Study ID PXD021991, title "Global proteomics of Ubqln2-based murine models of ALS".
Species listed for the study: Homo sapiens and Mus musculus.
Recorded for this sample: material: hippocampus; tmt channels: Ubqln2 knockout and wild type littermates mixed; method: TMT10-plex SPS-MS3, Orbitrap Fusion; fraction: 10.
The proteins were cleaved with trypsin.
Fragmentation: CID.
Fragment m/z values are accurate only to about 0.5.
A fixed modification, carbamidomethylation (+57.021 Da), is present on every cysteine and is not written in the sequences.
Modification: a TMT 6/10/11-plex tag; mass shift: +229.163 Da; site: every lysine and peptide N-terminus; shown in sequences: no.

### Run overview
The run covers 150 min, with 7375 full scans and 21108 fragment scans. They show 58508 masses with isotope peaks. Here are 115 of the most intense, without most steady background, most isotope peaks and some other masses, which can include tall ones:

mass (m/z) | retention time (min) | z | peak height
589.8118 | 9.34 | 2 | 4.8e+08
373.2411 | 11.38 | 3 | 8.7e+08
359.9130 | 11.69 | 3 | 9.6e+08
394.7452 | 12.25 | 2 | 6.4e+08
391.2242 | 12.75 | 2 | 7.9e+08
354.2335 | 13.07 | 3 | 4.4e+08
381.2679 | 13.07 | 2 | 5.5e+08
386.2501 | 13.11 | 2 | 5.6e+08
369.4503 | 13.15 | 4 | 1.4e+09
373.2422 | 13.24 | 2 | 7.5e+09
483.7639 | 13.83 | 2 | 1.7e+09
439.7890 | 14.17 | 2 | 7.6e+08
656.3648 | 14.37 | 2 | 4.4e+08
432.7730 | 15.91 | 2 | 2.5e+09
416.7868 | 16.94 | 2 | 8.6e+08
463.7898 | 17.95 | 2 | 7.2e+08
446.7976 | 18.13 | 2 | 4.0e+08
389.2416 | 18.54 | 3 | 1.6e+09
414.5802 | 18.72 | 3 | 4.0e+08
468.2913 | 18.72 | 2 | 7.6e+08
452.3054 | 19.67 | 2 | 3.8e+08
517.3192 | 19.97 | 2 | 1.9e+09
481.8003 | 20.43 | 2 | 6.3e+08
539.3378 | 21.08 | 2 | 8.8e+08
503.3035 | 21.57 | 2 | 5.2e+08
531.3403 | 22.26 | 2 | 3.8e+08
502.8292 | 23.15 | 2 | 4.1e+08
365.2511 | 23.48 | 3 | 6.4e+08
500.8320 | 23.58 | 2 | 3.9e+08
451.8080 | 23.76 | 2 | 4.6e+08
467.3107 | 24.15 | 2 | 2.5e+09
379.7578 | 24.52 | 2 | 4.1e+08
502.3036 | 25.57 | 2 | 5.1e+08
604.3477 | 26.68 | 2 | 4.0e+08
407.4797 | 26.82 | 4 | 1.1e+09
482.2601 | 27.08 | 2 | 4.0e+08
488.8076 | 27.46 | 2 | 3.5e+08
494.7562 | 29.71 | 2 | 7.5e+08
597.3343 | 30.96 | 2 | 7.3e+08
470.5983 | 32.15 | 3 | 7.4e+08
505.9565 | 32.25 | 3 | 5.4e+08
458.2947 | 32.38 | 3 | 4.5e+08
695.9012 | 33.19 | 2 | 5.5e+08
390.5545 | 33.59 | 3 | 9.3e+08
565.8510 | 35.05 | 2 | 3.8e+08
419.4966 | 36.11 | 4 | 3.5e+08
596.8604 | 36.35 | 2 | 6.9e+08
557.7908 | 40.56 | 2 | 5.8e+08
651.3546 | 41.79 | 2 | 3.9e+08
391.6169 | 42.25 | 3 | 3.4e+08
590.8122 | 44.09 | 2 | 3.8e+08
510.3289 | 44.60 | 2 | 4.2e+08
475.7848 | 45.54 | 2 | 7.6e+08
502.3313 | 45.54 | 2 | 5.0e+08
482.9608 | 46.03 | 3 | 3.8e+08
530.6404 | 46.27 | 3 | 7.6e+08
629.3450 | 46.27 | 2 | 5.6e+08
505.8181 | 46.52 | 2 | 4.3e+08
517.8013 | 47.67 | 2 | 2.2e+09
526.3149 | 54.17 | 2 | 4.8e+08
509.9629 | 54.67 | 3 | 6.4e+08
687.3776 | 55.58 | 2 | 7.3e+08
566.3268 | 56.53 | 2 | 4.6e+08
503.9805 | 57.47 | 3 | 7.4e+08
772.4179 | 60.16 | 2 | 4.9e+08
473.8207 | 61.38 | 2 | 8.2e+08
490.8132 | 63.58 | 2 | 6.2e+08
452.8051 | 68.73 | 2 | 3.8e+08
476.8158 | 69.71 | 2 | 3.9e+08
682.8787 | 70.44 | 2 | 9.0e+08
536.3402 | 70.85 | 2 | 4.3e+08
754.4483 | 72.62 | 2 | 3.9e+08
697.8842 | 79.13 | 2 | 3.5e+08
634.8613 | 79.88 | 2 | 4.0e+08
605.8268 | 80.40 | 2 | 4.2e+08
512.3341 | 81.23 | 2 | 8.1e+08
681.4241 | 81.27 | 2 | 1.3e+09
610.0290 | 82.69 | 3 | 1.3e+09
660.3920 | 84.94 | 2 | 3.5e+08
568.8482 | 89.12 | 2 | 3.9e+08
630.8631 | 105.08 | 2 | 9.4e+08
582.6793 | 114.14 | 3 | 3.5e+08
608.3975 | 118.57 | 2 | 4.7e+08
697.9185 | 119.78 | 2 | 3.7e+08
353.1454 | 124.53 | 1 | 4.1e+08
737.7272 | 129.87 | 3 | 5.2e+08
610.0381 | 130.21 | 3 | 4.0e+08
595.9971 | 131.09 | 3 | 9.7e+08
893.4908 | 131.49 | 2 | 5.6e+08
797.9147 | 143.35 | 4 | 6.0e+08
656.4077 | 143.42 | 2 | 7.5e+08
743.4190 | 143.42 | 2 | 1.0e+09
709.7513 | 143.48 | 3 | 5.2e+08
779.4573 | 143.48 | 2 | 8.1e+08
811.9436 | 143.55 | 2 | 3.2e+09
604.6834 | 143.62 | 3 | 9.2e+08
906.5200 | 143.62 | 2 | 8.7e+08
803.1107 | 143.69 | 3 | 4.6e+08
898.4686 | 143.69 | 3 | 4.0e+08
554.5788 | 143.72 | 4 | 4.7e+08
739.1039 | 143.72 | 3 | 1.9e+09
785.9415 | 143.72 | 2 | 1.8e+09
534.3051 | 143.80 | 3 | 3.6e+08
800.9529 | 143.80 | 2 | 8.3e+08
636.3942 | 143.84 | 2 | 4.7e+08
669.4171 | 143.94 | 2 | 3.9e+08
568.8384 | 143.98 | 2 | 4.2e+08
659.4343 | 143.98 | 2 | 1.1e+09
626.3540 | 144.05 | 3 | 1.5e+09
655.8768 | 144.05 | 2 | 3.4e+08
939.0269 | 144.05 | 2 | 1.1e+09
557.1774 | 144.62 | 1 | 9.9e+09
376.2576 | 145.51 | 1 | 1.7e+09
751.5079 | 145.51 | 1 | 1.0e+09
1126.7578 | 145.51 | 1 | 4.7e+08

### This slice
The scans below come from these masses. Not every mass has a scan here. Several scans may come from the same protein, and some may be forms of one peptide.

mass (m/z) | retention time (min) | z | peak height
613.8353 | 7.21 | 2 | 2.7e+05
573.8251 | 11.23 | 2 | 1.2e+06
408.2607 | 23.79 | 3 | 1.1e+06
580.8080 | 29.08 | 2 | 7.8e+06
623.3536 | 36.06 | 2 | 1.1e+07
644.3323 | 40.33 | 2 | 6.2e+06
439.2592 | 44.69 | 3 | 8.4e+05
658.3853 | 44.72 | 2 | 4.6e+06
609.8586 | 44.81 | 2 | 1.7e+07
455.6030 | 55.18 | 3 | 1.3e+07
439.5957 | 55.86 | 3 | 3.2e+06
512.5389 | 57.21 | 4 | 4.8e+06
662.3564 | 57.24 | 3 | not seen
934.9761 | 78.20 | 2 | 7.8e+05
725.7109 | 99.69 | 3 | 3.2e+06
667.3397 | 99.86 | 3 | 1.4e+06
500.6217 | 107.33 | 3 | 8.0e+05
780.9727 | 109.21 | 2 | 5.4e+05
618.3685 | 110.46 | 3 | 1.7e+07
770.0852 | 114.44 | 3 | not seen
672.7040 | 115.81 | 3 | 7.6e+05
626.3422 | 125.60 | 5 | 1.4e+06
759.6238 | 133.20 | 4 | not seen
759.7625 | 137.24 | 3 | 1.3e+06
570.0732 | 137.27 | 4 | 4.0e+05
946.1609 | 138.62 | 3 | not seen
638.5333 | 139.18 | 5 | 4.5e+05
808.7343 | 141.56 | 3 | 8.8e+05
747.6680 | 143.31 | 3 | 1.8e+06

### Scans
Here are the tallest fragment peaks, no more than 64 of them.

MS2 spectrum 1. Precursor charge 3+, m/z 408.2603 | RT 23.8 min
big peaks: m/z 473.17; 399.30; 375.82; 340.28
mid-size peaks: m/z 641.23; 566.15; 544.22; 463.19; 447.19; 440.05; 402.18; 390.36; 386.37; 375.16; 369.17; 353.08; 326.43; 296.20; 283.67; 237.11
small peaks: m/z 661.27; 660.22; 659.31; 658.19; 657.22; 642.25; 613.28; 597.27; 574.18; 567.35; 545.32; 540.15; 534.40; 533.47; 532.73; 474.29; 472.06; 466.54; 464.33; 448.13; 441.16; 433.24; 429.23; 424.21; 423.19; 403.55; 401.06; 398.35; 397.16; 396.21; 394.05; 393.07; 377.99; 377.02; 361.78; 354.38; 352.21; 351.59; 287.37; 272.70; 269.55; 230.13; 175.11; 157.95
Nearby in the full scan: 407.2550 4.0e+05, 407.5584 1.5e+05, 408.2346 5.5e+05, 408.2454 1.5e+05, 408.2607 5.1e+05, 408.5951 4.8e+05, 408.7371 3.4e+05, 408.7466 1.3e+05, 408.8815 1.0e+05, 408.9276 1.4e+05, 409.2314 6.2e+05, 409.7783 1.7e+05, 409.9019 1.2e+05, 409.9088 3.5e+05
Peptide call: AQHIAPK
Match probability: 0.85
From: Telomerase-binding protein EST1A (Smg6, P61406)
Assigned peaks:
y2²⁺	237.11
b3²⁺	283.67
b4²⁺	340.28
b5²⁺	375.82
parent-H2O³⁺	402.18
b2	429.23
y2	473.17
y2+i	474.29
y3	544.22
y3+i	545.32
b3	566.15
y4	657.22

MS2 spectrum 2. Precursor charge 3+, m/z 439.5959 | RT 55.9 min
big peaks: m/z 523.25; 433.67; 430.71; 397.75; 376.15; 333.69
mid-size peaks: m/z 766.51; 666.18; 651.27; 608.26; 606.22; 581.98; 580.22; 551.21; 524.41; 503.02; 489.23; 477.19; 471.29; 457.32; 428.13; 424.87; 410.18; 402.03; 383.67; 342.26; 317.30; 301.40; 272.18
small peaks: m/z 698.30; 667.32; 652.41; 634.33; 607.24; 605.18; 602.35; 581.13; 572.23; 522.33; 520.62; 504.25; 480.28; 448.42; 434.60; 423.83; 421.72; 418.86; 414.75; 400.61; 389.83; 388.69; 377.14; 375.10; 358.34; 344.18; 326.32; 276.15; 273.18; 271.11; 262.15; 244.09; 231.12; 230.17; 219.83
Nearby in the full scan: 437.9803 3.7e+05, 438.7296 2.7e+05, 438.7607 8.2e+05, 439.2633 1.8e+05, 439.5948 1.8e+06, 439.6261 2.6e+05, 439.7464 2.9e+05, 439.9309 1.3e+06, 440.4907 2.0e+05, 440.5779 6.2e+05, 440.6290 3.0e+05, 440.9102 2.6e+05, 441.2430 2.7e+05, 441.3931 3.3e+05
Peptide call: AHLDQFK
Match probability: 0.99
From: Sorting nexin-25 (Snx25, Q3ZT31)
Assigned peaks:
b4²⁺	333.69
y1	376.15
y1+i	377.14
y4²⁺	383.67
b5²⁺	397.75
a2	410.18
parent-H2O³⁺	433.67
b6²⁺	471.29
y2	523.25
y2+i	524.41
b3	551.21
y3	651.27
y3+i	652.41
b4	666.18
b4+i	667.32

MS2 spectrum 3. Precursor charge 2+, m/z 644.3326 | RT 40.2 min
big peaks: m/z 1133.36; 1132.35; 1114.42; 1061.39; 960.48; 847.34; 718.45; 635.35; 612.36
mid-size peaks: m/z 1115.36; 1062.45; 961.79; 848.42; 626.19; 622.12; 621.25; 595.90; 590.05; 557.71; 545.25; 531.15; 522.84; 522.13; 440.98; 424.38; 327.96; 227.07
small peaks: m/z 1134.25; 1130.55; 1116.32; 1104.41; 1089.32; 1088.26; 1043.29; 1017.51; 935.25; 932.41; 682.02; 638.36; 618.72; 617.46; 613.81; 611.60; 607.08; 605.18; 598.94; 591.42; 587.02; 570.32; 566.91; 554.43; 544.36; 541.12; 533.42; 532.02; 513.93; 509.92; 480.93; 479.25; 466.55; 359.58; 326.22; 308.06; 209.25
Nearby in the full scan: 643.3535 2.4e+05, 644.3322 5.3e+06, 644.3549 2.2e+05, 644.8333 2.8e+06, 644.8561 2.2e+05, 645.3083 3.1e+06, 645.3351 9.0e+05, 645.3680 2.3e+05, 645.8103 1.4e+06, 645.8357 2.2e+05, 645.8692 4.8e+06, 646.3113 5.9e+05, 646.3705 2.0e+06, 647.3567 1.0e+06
Peptide call: TCVQEITAH
Match probability: 0.99
From: Striatin-3 (Strn3, Q9ERG2) (or a close relative)
Assigned peaks:
y2	227.07
y3	327.96
y4	440.98
y8²⁺	479.25
y5	570.32
b3	590.05
parent-H2O²⁺	635.35
b4	718.45
b5	847.34
b5+i	848.42
a6	932.41
b6	960.48
b7-H2O	1043.29
b7	1061.39
b7+i	1062.45
a8	1104.41
b8-H2O	1114.42
b8	1132.35
b8+i	1133.36

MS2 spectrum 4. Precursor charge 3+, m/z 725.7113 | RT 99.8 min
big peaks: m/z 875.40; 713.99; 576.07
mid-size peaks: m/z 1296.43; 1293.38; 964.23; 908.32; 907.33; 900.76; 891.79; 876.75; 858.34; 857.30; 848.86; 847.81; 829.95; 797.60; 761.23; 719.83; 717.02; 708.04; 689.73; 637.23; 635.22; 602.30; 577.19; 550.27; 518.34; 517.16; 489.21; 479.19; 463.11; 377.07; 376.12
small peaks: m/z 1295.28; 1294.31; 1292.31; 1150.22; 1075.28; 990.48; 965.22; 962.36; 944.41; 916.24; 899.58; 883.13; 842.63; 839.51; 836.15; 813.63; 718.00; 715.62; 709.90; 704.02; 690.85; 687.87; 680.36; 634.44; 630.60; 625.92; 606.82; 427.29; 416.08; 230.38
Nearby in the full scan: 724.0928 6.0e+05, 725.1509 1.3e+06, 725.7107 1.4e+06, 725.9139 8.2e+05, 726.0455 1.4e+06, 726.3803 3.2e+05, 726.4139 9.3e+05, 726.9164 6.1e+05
Peptide call: WTPPPVGPSETCSSSK
Match probability: 0.90
From: SEC14-like protein 1 (Sec14l1, A8Y5H7)
Assigned peaks:
y1	376.12
y1+i	377.07
b1	416.08
y2	463.11
a2	489.21
b2	517.16
b2+i	518.34
y3	550.27
y10²⁺	635.22
y4	637.23
b11²⁺	689.73
parent-H2O³⁺	719.83
y14²⁺	829.95
b14-H2O²⁺	847.81
b14²⁺	857.30
b15²⁺	900.76
b6	907.33
b7	964.23

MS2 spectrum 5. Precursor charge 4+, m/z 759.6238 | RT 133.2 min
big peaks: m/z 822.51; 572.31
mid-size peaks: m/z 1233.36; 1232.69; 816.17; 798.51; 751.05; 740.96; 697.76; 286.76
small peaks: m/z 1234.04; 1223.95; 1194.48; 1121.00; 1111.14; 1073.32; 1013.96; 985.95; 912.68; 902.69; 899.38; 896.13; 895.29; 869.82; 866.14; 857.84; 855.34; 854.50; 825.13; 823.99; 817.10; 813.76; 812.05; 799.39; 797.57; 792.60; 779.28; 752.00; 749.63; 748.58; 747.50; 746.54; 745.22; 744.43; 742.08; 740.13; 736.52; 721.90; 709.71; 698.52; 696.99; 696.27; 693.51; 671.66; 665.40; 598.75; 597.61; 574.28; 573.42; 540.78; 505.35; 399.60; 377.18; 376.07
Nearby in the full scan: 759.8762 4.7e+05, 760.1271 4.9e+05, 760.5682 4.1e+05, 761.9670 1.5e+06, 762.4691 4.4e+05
Peptide call: DPCSYEVLQASDIM[Oxidation]DGPDPGAPVK
Match probability: 0.90
From: Phosphatase and actin regulator 1 (Phactr1, Q2M3X8)
Assigned peaks:
y3²⁺	286.76
y3	572.31
y3+i	573.42
y6	797.57
y14²⁺	822.51
y7	912.68
b21²⁺	1232.69

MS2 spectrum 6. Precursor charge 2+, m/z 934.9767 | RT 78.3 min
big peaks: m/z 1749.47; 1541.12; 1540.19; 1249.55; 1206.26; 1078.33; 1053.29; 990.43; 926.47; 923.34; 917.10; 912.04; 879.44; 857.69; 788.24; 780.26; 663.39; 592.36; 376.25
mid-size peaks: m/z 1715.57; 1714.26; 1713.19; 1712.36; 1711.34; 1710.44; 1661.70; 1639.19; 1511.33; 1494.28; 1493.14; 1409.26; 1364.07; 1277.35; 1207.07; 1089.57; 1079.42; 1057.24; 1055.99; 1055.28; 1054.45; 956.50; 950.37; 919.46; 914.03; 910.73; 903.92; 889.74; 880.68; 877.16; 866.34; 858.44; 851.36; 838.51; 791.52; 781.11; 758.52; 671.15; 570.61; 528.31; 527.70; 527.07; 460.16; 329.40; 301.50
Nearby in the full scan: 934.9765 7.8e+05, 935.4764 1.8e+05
Peptide call: VMCCVAQQASEK
Match probability: 0.99
From: Tubulin-specific chaperone D (Tbcd, Q8BYA0)
Assigned peaks:
b1	329.40
y1	376.25
b2	460.16
y3	592.36
y4	663.39
b4	780.26
b4+i	781.11
y5	791.52
a5	851.36
b5	879.44
y6	919.46
b6	950.37
y7	990.43
b7	1078.33
b7+i	1079.42
y8	1089.57
b8	1206.26
b8+i	1207.07
y9	1249.55
b9	1277.35

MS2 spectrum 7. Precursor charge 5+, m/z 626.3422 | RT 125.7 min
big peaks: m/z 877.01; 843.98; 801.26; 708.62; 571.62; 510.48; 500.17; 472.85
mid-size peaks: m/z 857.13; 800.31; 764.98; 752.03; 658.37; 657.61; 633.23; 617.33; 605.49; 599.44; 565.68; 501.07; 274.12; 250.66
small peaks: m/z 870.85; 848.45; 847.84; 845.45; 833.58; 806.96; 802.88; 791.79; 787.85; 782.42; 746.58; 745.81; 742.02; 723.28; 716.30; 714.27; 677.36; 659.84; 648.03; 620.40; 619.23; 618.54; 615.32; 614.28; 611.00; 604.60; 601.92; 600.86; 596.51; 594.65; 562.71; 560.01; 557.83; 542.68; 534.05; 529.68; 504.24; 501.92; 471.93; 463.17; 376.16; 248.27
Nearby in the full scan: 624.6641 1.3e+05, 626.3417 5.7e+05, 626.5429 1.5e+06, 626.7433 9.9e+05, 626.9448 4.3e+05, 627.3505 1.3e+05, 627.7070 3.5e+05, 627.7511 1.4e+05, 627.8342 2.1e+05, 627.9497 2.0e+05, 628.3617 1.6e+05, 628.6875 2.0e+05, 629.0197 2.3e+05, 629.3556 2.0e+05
Peptide call: no reliable match

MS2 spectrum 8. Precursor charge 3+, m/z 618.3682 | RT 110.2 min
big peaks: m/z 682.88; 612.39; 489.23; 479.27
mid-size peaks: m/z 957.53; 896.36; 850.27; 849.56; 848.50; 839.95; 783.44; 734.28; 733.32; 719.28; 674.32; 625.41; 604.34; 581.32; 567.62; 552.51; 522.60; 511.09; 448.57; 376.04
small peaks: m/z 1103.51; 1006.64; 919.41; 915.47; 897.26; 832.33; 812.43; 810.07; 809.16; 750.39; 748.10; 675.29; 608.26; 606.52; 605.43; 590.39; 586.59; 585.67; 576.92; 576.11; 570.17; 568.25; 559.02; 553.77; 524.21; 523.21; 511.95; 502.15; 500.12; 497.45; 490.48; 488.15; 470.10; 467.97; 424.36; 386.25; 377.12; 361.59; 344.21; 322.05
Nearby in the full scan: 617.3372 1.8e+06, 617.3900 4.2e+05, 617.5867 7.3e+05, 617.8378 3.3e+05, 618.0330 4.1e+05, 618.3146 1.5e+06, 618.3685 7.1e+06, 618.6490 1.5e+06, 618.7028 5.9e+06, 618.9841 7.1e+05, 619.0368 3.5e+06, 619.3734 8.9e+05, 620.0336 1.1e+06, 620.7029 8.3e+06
Peptide call: RPGPLPSSLDDLK
Match probability: 0.99
From: Myocardin-related transcription factor B (Mrtfb, P59759)
Assigned peaks:
y1	376.04
y1+i	377.12
b1	386.25
b6²⁺	424.36
y2	489.23
b8²⁺	511.09
b3-NH3	523.21
y8²⁺	552.51
b9²⁺	567.62
y3	604.34
y3+i	605.43
parent-H2O³⁺	612.39
b10²⁺	625.41
b11-NH3²⁺ or b11-H2O²⁺	674.32
b11²⁺	682.88
y4	719.28
b5-NH3	733.32
b5	750.39
y5	832.33
y6	919.41
y7	1006.64
y8	1103.51

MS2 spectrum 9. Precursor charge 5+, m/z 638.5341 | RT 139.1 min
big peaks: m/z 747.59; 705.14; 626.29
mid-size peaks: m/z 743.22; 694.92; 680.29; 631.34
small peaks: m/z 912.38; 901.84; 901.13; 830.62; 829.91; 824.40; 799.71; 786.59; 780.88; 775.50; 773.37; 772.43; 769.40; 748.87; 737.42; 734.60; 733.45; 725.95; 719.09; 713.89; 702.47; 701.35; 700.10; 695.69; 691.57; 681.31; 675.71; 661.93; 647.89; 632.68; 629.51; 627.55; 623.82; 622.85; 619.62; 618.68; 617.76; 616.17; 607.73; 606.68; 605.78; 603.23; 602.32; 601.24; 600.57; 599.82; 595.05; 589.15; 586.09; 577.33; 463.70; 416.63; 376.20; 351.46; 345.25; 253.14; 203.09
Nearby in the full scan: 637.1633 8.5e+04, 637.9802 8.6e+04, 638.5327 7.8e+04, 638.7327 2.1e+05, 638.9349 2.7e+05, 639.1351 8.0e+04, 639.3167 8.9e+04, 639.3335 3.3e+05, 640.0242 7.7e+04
Peptide call: no confident match

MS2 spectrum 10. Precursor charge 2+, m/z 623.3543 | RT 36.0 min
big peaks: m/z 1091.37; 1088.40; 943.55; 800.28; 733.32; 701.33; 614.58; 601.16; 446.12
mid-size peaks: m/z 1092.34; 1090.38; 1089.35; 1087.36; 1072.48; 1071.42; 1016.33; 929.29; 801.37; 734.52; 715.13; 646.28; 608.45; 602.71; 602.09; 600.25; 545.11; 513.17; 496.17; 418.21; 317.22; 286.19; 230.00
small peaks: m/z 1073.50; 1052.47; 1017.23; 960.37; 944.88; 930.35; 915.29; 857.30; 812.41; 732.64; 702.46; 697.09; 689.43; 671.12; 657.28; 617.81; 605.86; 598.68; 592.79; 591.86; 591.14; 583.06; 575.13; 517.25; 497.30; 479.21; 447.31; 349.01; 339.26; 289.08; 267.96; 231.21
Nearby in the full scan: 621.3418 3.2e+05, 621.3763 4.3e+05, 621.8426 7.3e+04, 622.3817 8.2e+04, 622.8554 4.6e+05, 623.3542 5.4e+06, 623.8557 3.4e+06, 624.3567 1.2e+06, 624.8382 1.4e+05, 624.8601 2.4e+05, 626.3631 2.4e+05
Peptide call: SEVTSPIQR
Match probability: 0.99
From: Pleckstrin homology domain containing, family A member 5 (Plekha5, E9Q6H8)
Assigned peaks:
y2-NH3	286.19
a1	289.08
b1	317.22
a2	418.21
b2	446.12
b2+i	447.31
y4-NH3	496.17
y4-NH3+i	497.30
y4	513.17
a3	517.25
b3	545.11
y5	600.25
parent-H2O²⁺	614.58
b4	646.28
y6	701.33
y6+i	702.46
b5	733.32
b5+i	734.52
y7	800.28
y7+i	801.37
b6-H2O	812.41
y8	929.29
y8+i	930.35
b7	943.55
b8	1071.42
b8+i	1072.48

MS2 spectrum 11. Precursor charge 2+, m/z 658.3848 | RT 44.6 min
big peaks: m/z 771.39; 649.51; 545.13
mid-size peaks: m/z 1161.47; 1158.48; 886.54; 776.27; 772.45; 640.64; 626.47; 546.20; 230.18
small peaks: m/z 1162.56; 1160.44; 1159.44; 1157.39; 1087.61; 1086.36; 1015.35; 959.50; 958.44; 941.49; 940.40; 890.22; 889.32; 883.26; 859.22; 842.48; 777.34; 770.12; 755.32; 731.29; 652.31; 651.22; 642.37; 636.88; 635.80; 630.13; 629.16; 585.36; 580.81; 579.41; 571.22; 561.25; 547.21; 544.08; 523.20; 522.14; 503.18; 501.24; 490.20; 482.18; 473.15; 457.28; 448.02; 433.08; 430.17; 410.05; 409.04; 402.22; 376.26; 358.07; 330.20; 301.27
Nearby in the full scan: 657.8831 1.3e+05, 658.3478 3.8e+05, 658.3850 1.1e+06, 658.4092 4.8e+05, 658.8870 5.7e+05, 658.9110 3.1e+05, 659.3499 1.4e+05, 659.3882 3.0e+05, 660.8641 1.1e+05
Peptide call: AEDIPANK
Match probability: 0.98
From: Solute carrier family 15 member 2 (Slc15a2, Q9ES07)
Assigned peaks:
b1	301.27
y1	376.26
a2	402.22
b2	430.17
y2-NH3	473.15
y2	490.20
b3	545.13
b3+i	546.20
y3	561.25
parent-H2O²⁺	649.51
b5	755.32
y5	771.39
y5+i	772.45
y6	886.54
b7	940.40
y7	1015.35

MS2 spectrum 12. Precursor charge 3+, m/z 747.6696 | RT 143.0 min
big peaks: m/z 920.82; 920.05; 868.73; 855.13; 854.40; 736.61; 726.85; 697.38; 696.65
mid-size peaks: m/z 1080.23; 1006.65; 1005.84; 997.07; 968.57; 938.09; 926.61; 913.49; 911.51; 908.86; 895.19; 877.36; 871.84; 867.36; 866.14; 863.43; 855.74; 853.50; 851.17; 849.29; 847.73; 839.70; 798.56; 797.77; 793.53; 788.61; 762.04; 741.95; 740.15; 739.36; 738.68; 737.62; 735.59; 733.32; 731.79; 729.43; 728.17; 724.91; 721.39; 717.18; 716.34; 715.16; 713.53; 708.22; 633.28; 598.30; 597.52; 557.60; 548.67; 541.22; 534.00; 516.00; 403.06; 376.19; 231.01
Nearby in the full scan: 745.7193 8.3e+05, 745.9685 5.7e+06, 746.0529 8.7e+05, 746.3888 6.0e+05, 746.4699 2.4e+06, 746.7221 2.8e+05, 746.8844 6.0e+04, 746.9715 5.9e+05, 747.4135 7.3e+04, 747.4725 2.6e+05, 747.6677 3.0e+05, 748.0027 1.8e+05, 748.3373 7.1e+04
Peptide call: DPCSYEVLQASDIMDGPD
Match probability: 0.90
From: Phosphatase and actin regulator 1 (Phactr1, Q2M3X8)
Assigned peaks:
y2	231.01
y4	403.06
y5	534.00
b10²⁺	696.65
parent-H2O³⁺	741.95
b12²⁺	797.77
y8	849.29
b13²⁺	854.40
b14²⁺	920.05
b15-H2O²⁺	968.57
b16²⁺	1005.84

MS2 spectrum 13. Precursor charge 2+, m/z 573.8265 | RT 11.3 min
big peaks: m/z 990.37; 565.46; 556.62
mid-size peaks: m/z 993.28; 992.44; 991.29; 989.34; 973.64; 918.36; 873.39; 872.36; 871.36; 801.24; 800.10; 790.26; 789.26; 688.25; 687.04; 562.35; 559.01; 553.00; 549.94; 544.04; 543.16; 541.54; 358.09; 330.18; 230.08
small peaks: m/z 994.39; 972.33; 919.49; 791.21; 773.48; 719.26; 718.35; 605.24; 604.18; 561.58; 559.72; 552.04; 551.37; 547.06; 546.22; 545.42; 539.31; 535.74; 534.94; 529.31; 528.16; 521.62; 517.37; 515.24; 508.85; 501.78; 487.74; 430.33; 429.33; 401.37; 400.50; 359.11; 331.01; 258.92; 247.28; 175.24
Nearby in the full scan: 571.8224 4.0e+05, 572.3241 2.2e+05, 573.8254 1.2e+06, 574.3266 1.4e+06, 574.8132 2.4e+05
Peptide call: QANSGLATR
Match probability: 0.99
From: Nuclear receptor coactivator 1 (Ncoa1, P70365)
Assigned peaks:
a1	330.18
b1	358.09
a3	515.24
b3	543.16
b3+i	544.04
y6	604.18
y7	718.35
y8	789.26
b7	871.36
b8	972.33

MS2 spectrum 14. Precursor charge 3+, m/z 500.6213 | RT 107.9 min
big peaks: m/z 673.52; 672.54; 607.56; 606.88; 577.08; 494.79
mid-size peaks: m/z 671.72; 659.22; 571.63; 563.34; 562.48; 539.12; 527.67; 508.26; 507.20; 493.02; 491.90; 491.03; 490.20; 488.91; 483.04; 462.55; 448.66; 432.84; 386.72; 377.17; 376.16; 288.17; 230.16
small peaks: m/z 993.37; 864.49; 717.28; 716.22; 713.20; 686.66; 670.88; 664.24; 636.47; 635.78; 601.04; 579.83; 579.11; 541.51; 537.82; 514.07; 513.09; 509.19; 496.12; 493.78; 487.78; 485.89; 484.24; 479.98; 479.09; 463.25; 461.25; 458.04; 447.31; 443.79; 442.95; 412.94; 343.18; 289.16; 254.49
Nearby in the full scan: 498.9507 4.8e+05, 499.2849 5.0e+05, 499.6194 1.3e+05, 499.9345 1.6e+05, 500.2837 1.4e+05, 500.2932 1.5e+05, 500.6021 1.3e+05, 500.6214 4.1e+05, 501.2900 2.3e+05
Peptide call: EYLDNFIK
Match probability: 0.70
From: Serine/threonine-protein kinase PAK 5 (Pak5, Q8C015), if the peptide is right
Assigned peaks:
b5²⁺	432.84
y6²⁺	490.20
parent-H2O³⁺	494.79
y7²⁺	571.63
a3	607.56
y3	636.47
b5	864.49

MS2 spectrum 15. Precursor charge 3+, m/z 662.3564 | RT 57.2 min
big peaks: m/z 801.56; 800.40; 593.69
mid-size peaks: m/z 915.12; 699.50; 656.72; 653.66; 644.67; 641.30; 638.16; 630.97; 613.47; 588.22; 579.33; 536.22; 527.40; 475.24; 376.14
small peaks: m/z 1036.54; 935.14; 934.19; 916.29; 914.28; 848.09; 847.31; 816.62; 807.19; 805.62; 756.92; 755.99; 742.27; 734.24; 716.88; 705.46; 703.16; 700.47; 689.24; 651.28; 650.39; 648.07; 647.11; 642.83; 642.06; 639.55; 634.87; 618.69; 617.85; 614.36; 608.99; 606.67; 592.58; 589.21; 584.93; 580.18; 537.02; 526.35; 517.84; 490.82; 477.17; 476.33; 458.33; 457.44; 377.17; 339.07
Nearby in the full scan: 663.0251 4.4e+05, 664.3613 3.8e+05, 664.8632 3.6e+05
Peptide call: ESCQISHNPDIVK
Match probability: 0.99
From: Cordon-bleu protein-like 1 (Cobll1, Q3UMF0)
Assigned peaks:
y1	376.14
y2	475.24
y7²⁺	526.35
b7-H2O²⁺	527.40
b7²⁺	536.22
y3	588.22
b8²⁺	593.69
b10²⁺	699.50
b4	734.24
y5	800.40
b5	847.31

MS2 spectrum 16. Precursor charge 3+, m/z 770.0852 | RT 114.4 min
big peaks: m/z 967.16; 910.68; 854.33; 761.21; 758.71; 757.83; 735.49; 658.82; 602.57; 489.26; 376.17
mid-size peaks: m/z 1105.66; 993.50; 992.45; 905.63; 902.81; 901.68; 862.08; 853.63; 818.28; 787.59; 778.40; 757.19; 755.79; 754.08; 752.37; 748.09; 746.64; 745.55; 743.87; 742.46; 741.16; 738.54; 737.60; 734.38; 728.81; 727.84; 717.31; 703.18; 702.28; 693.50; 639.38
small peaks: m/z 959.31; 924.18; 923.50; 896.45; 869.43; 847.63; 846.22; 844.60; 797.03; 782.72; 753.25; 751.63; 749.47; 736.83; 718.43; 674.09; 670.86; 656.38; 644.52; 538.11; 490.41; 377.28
Peptide call: HTGLYCNQLSSTDLLK
Match probability: 0.99
From: Nuclear receptor coactivator 1 (Ncoa1, P70365)
Assigned peaks:
y1	376.17
y1+i	377.28
y2	489.26
y2+i	490.41
b8²⁺ or y3	602.57
b9²⁺	658.82
b10-H2O²⁺	693.50
b10²⁺	702.28
y4	717.31
y4+i	718.43
b11-H2O²⁺	736.83
y5	818.28
b13²⁺	854.33
y6	905.63
b14²⁺	910.68
b15²⁺	967.16
y7	992.45
y7+i	993.50
y8	1105.66

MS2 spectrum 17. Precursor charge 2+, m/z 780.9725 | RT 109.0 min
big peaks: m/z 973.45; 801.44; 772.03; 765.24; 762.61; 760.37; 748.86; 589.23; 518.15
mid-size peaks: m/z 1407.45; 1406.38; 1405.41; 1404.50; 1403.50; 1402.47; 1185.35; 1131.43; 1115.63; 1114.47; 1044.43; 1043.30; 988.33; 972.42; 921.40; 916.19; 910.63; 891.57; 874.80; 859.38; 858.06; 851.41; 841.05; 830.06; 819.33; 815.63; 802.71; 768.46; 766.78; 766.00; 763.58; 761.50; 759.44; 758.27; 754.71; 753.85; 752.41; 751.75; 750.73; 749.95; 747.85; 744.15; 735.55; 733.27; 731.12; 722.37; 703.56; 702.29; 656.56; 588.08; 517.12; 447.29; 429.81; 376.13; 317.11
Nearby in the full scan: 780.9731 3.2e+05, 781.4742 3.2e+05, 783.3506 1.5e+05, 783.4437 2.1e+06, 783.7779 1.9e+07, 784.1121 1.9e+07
Peptide call: SISAGDVIAAAK
Match probability: 0.99
From: Dihydropyrimidinase-related protein 5 (Dpysl5, Q9EQF6)
Assigned peaks:
b1	317.11
y1	376.13
y2	447.29
b3	517.12
y3	518.15
b4	588.08
y4	589.23
y5	702.29
b6	760.37
b6+i	761.50
parent-H2O²⁺	772.03
y6	801.44
b7	859.38
b8	972.42
y8	973.45
b9	1043.30
y9	1044.43
b10	1114.47
y10	1131.43
b11	1185.35

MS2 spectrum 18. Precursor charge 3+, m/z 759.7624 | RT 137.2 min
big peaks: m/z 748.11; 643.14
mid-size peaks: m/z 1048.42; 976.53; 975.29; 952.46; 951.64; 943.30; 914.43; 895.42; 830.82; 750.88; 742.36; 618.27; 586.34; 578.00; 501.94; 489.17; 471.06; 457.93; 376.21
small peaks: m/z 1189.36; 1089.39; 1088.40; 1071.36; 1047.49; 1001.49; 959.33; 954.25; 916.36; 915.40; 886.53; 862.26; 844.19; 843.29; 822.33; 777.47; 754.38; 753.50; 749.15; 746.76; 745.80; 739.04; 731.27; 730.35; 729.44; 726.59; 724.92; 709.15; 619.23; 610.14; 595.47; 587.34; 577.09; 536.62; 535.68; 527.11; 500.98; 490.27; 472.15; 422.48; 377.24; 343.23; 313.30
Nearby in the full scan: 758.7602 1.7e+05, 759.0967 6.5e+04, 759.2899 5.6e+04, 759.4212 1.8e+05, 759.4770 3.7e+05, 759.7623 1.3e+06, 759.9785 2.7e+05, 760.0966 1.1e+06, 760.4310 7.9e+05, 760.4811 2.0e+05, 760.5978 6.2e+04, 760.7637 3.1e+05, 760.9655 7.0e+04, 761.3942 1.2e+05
Peptide call: AGITSALASSTLNNEELK
Match probability: 0.99
From: Protein unc-13 homolog A (Unc13a, Q4KUS2)
Assigned peaks:
y1	376.21
y1+i	377.24
b3	471.06
y2	489.17
y2+i	490.27
y3	618.27
y3+i	619.23
b12-H2O²⁺	643.14
b15²⁺	830.82
b8	914.43
b8+i	915.40
b17²⁺ or y16-H2O²⁺	951.64
y6	975.29
b9	1001.49

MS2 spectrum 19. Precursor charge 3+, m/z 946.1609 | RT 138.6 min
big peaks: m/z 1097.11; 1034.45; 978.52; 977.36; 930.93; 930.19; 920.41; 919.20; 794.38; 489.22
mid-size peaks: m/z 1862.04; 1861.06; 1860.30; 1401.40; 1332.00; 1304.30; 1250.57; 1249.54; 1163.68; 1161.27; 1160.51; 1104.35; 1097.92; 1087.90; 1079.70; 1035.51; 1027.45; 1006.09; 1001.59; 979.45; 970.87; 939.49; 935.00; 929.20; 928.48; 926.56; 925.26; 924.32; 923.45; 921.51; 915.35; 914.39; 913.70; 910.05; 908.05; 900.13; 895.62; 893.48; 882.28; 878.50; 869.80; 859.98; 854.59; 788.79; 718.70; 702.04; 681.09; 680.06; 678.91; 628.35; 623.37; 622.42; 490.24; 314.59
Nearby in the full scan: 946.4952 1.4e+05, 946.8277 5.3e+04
Peptide call: YTQPSLPSQAVWSQGPPPPPPYGR
Match probability: 0.90
From: Atrophin-1 (Atn1, O35126)
Assigned peaks:
y9²⁺	489.22
y13²⁺	718.70
b12²⁺	794.38
b6	919.20
b15²⁺	930.93
y9	977.36
b17²⁺	1027.45
y10	1034.45
y10+i	1035.51
y12	1249.54
y12+i	1250.57
b23²⁺	1332.00

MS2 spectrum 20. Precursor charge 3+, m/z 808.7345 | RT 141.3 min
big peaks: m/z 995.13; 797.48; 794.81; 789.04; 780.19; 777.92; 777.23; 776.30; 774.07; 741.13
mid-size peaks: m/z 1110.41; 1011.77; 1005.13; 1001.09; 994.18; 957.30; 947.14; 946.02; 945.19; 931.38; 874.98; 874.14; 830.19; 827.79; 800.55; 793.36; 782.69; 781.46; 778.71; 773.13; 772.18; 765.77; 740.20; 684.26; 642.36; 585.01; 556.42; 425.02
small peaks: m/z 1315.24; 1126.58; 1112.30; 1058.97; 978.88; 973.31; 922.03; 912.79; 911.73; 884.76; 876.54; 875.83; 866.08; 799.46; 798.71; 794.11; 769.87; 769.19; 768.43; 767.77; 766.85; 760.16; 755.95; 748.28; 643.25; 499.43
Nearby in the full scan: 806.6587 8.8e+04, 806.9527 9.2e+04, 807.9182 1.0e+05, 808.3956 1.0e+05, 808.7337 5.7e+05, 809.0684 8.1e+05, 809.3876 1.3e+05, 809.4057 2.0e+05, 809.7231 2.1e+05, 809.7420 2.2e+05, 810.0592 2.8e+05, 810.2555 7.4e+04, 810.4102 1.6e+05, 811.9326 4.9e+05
Peptide call: LDSLNPQLQQLACECYSR
Match probability: 0.90
From: Proline-, glutamic acid- and leucine-rich protein 1 (Pelp1, Q9DBD5)
Assigned peaks:
y3	425.02
y4	585.01
b10²⁺	684.26
b11²⁺	740.20
b5	772.18
b12²⁺	776.30
y12²⁺	777.92
y6	874.14
y6+i	874.98
y15-H2O²⁺	931.38
y7	945.19
b8	1110.41

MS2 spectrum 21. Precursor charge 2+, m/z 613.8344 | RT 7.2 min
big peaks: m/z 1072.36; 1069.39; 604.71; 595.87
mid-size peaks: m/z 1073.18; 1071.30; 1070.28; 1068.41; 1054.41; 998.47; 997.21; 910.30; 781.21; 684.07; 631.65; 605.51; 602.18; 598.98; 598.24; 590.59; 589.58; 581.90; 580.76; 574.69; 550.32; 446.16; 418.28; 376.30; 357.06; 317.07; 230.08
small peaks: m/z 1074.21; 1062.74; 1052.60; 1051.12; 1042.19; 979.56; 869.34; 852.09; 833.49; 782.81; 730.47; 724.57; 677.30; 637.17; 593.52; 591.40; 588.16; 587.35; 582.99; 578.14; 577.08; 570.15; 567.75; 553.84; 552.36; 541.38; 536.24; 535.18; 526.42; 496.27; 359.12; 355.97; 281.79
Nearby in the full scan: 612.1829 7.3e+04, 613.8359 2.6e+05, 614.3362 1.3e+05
Peptide call: SEGSSSSK
Match probability: 0.99
From: Mediator of RNA polymerase II transcription subunit 1 (Med1, Q925J9)
Assigned peaks:
b1	317.07
y1-NH3	359.12
y1	376.30
a2	418.28
b2	446.16
y3	550.32
parent-H2O²⁺	604.71
y4	637.17
b5	677.30
y6	781.21
y7	910.30

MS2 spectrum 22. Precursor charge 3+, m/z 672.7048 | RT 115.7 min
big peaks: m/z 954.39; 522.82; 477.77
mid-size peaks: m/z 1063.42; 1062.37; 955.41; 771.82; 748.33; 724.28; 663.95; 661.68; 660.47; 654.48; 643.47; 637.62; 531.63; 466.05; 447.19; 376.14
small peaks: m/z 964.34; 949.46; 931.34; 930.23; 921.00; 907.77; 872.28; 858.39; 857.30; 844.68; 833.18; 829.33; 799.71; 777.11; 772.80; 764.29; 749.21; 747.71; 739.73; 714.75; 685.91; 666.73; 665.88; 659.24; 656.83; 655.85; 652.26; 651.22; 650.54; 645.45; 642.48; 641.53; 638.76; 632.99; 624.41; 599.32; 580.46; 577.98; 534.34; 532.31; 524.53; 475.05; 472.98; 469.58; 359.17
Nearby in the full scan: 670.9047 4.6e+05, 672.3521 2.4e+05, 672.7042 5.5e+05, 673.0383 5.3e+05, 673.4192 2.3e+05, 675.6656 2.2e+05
Peptide call: YSASPLTLPPAGSVSSPR
Match probability: 0.90
From: Ankyrin repeat domain 34A (Ankrd34a, B2RW11)
Assigned peaks:
y3	359.17
y10²⁺	477.77
y15-H2O²⁺	724.28
y9	857.30
y9+i	858.39
b7	949.46
y10	954.39
y10+i	955.41
b8	1062.37
b8+i	1063.42

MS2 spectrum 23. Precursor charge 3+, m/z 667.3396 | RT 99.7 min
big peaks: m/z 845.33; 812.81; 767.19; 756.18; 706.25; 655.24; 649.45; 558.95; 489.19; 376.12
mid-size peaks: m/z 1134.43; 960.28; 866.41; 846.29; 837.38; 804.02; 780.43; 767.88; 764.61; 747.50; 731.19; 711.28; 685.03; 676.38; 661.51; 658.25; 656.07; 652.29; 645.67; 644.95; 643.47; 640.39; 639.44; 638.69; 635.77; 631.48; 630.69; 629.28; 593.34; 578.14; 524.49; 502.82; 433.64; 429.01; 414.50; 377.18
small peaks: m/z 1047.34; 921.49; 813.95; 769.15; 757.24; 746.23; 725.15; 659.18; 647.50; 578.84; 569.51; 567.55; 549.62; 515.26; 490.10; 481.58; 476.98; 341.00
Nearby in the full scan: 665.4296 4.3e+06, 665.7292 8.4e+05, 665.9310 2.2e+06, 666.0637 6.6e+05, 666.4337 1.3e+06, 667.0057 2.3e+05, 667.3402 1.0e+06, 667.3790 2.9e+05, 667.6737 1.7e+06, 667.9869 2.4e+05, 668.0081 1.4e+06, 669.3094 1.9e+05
Peptide call: MGNITVDSSCGCLK
Match probability: 0.99
From: Protein FAM185A (Fam185a, Q7TPD2)
Assigned peaks:
y1	376.12
y1+i	377.18
y5²⁺	433.64
y2	489.19
y2+i	490.10
b8²⁺	524.49
b9-H2O²⁺	558.95
y8²⁺	578.14
b10-H2O²⁺	638.69
y3	649.45
parent-H2O³⁺	661.51
b11²⁺	676.38
y4	706.25
b5	746.23
b12²⁺	756.18
b13²⁺	812.81
b6	845.33
b6+i	846.29
y5	866.41
b7	960.28
b8	1047.34
b9	1134.43

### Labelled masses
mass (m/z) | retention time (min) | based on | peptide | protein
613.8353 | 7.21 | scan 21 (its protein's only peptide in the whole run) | SEGSSSSK | Med1 (rests on one peptide)
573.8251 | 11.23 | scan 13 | QANSGLATR | Ncoa1
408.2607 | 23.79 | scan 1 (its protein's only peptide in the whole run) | AQHIAPK | Smg6 (rests on one peptide)
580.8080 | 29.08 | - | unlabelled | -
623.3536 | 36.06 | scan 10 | SEVTSPIQR | Plekha5
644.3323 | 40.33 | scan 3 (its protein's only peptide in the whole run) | TCVQEITAH | Strn3 (or a close relative) (rests on one peptide)
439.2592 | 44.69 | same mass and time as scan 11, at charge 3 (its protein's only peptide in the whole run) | AEDIPANK | Slc15a2 (rests on one peptide)
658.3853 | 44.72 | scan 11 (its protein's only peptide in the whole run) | AEDIPANK | Slc15a2 (rests on one peptide)
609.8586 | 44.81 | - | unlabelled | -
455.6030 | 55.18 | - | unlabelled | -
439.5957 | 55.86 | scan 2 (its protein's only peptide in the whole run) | AHLDQFK | Snx25 (rests on one peptide)
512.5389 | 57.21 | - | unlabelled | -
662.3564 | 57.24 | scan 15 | ESCQISHNPDIVK | Cobll1
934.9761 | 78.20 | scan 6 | VMCCVAQQASEK | Tbcd
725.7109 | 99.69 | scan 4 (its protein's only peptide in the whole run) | WTPPPVGPSETCSSSK | Sec14l1 (rests on one peptide)
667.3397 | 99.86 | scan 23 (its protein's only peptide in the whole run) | MGNITVDSSCGCLK | Fam185a (rests on one peptide)
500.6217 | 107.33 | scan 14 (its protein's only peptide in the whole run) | EYLDNFIK (uncertain) | Pak5, if the peptide is right (rests on one peptide)
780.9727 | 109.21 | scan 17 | SISAGDVIAAAK | Dpysl5
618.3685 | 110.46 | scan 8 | RPGPLPSSLDDLK | Mrtfb
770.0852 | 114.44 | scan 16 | HTGLYCNQLSSTDLLK | Ncoa1
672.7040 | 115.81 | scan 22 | YSASPLTLPPAGSVSSPR | Ankrd34a
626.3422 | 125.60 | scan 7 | unlabelled | -
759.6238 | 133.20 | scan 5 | DPCSYEVLQASDIM[Oxidation]DGPDPGAPVK | Phactr1
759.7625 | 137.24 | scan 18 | AGITSALASSTLNNEELK | Unc13a
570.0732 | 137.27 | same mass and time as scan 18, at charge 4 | AGITSALASSTLNNEELK | Unc13a
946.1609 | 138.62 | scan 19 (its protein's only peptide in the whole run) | YTQPSLPSQAVWSQGPPPPPPYGR | Atn1 (rests on one peptide)
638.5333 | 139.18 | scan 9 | unlabelled | -
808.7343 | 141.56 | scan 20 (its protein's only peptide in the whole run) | LDSLNPQLQQLACECYSR | Pelp1 (rests on one peptide)
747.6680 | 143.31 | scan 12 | DPCSYEVLQASDIMDGPD | Phactr1

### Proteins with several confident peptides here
- Scans 5 and 12: 2 peptides of Phosphatase and actin regulator 1 (Phactr1, Q2M3X8). These scans cover residues 205-228 of its 580 residues.
- Scans 13 and 16: 2 peptides of Nuclear receptor coactivator 1 (Ncoa1, P70365). These scans cover residues 493-501 and 1369-1384 of its 1447 residues.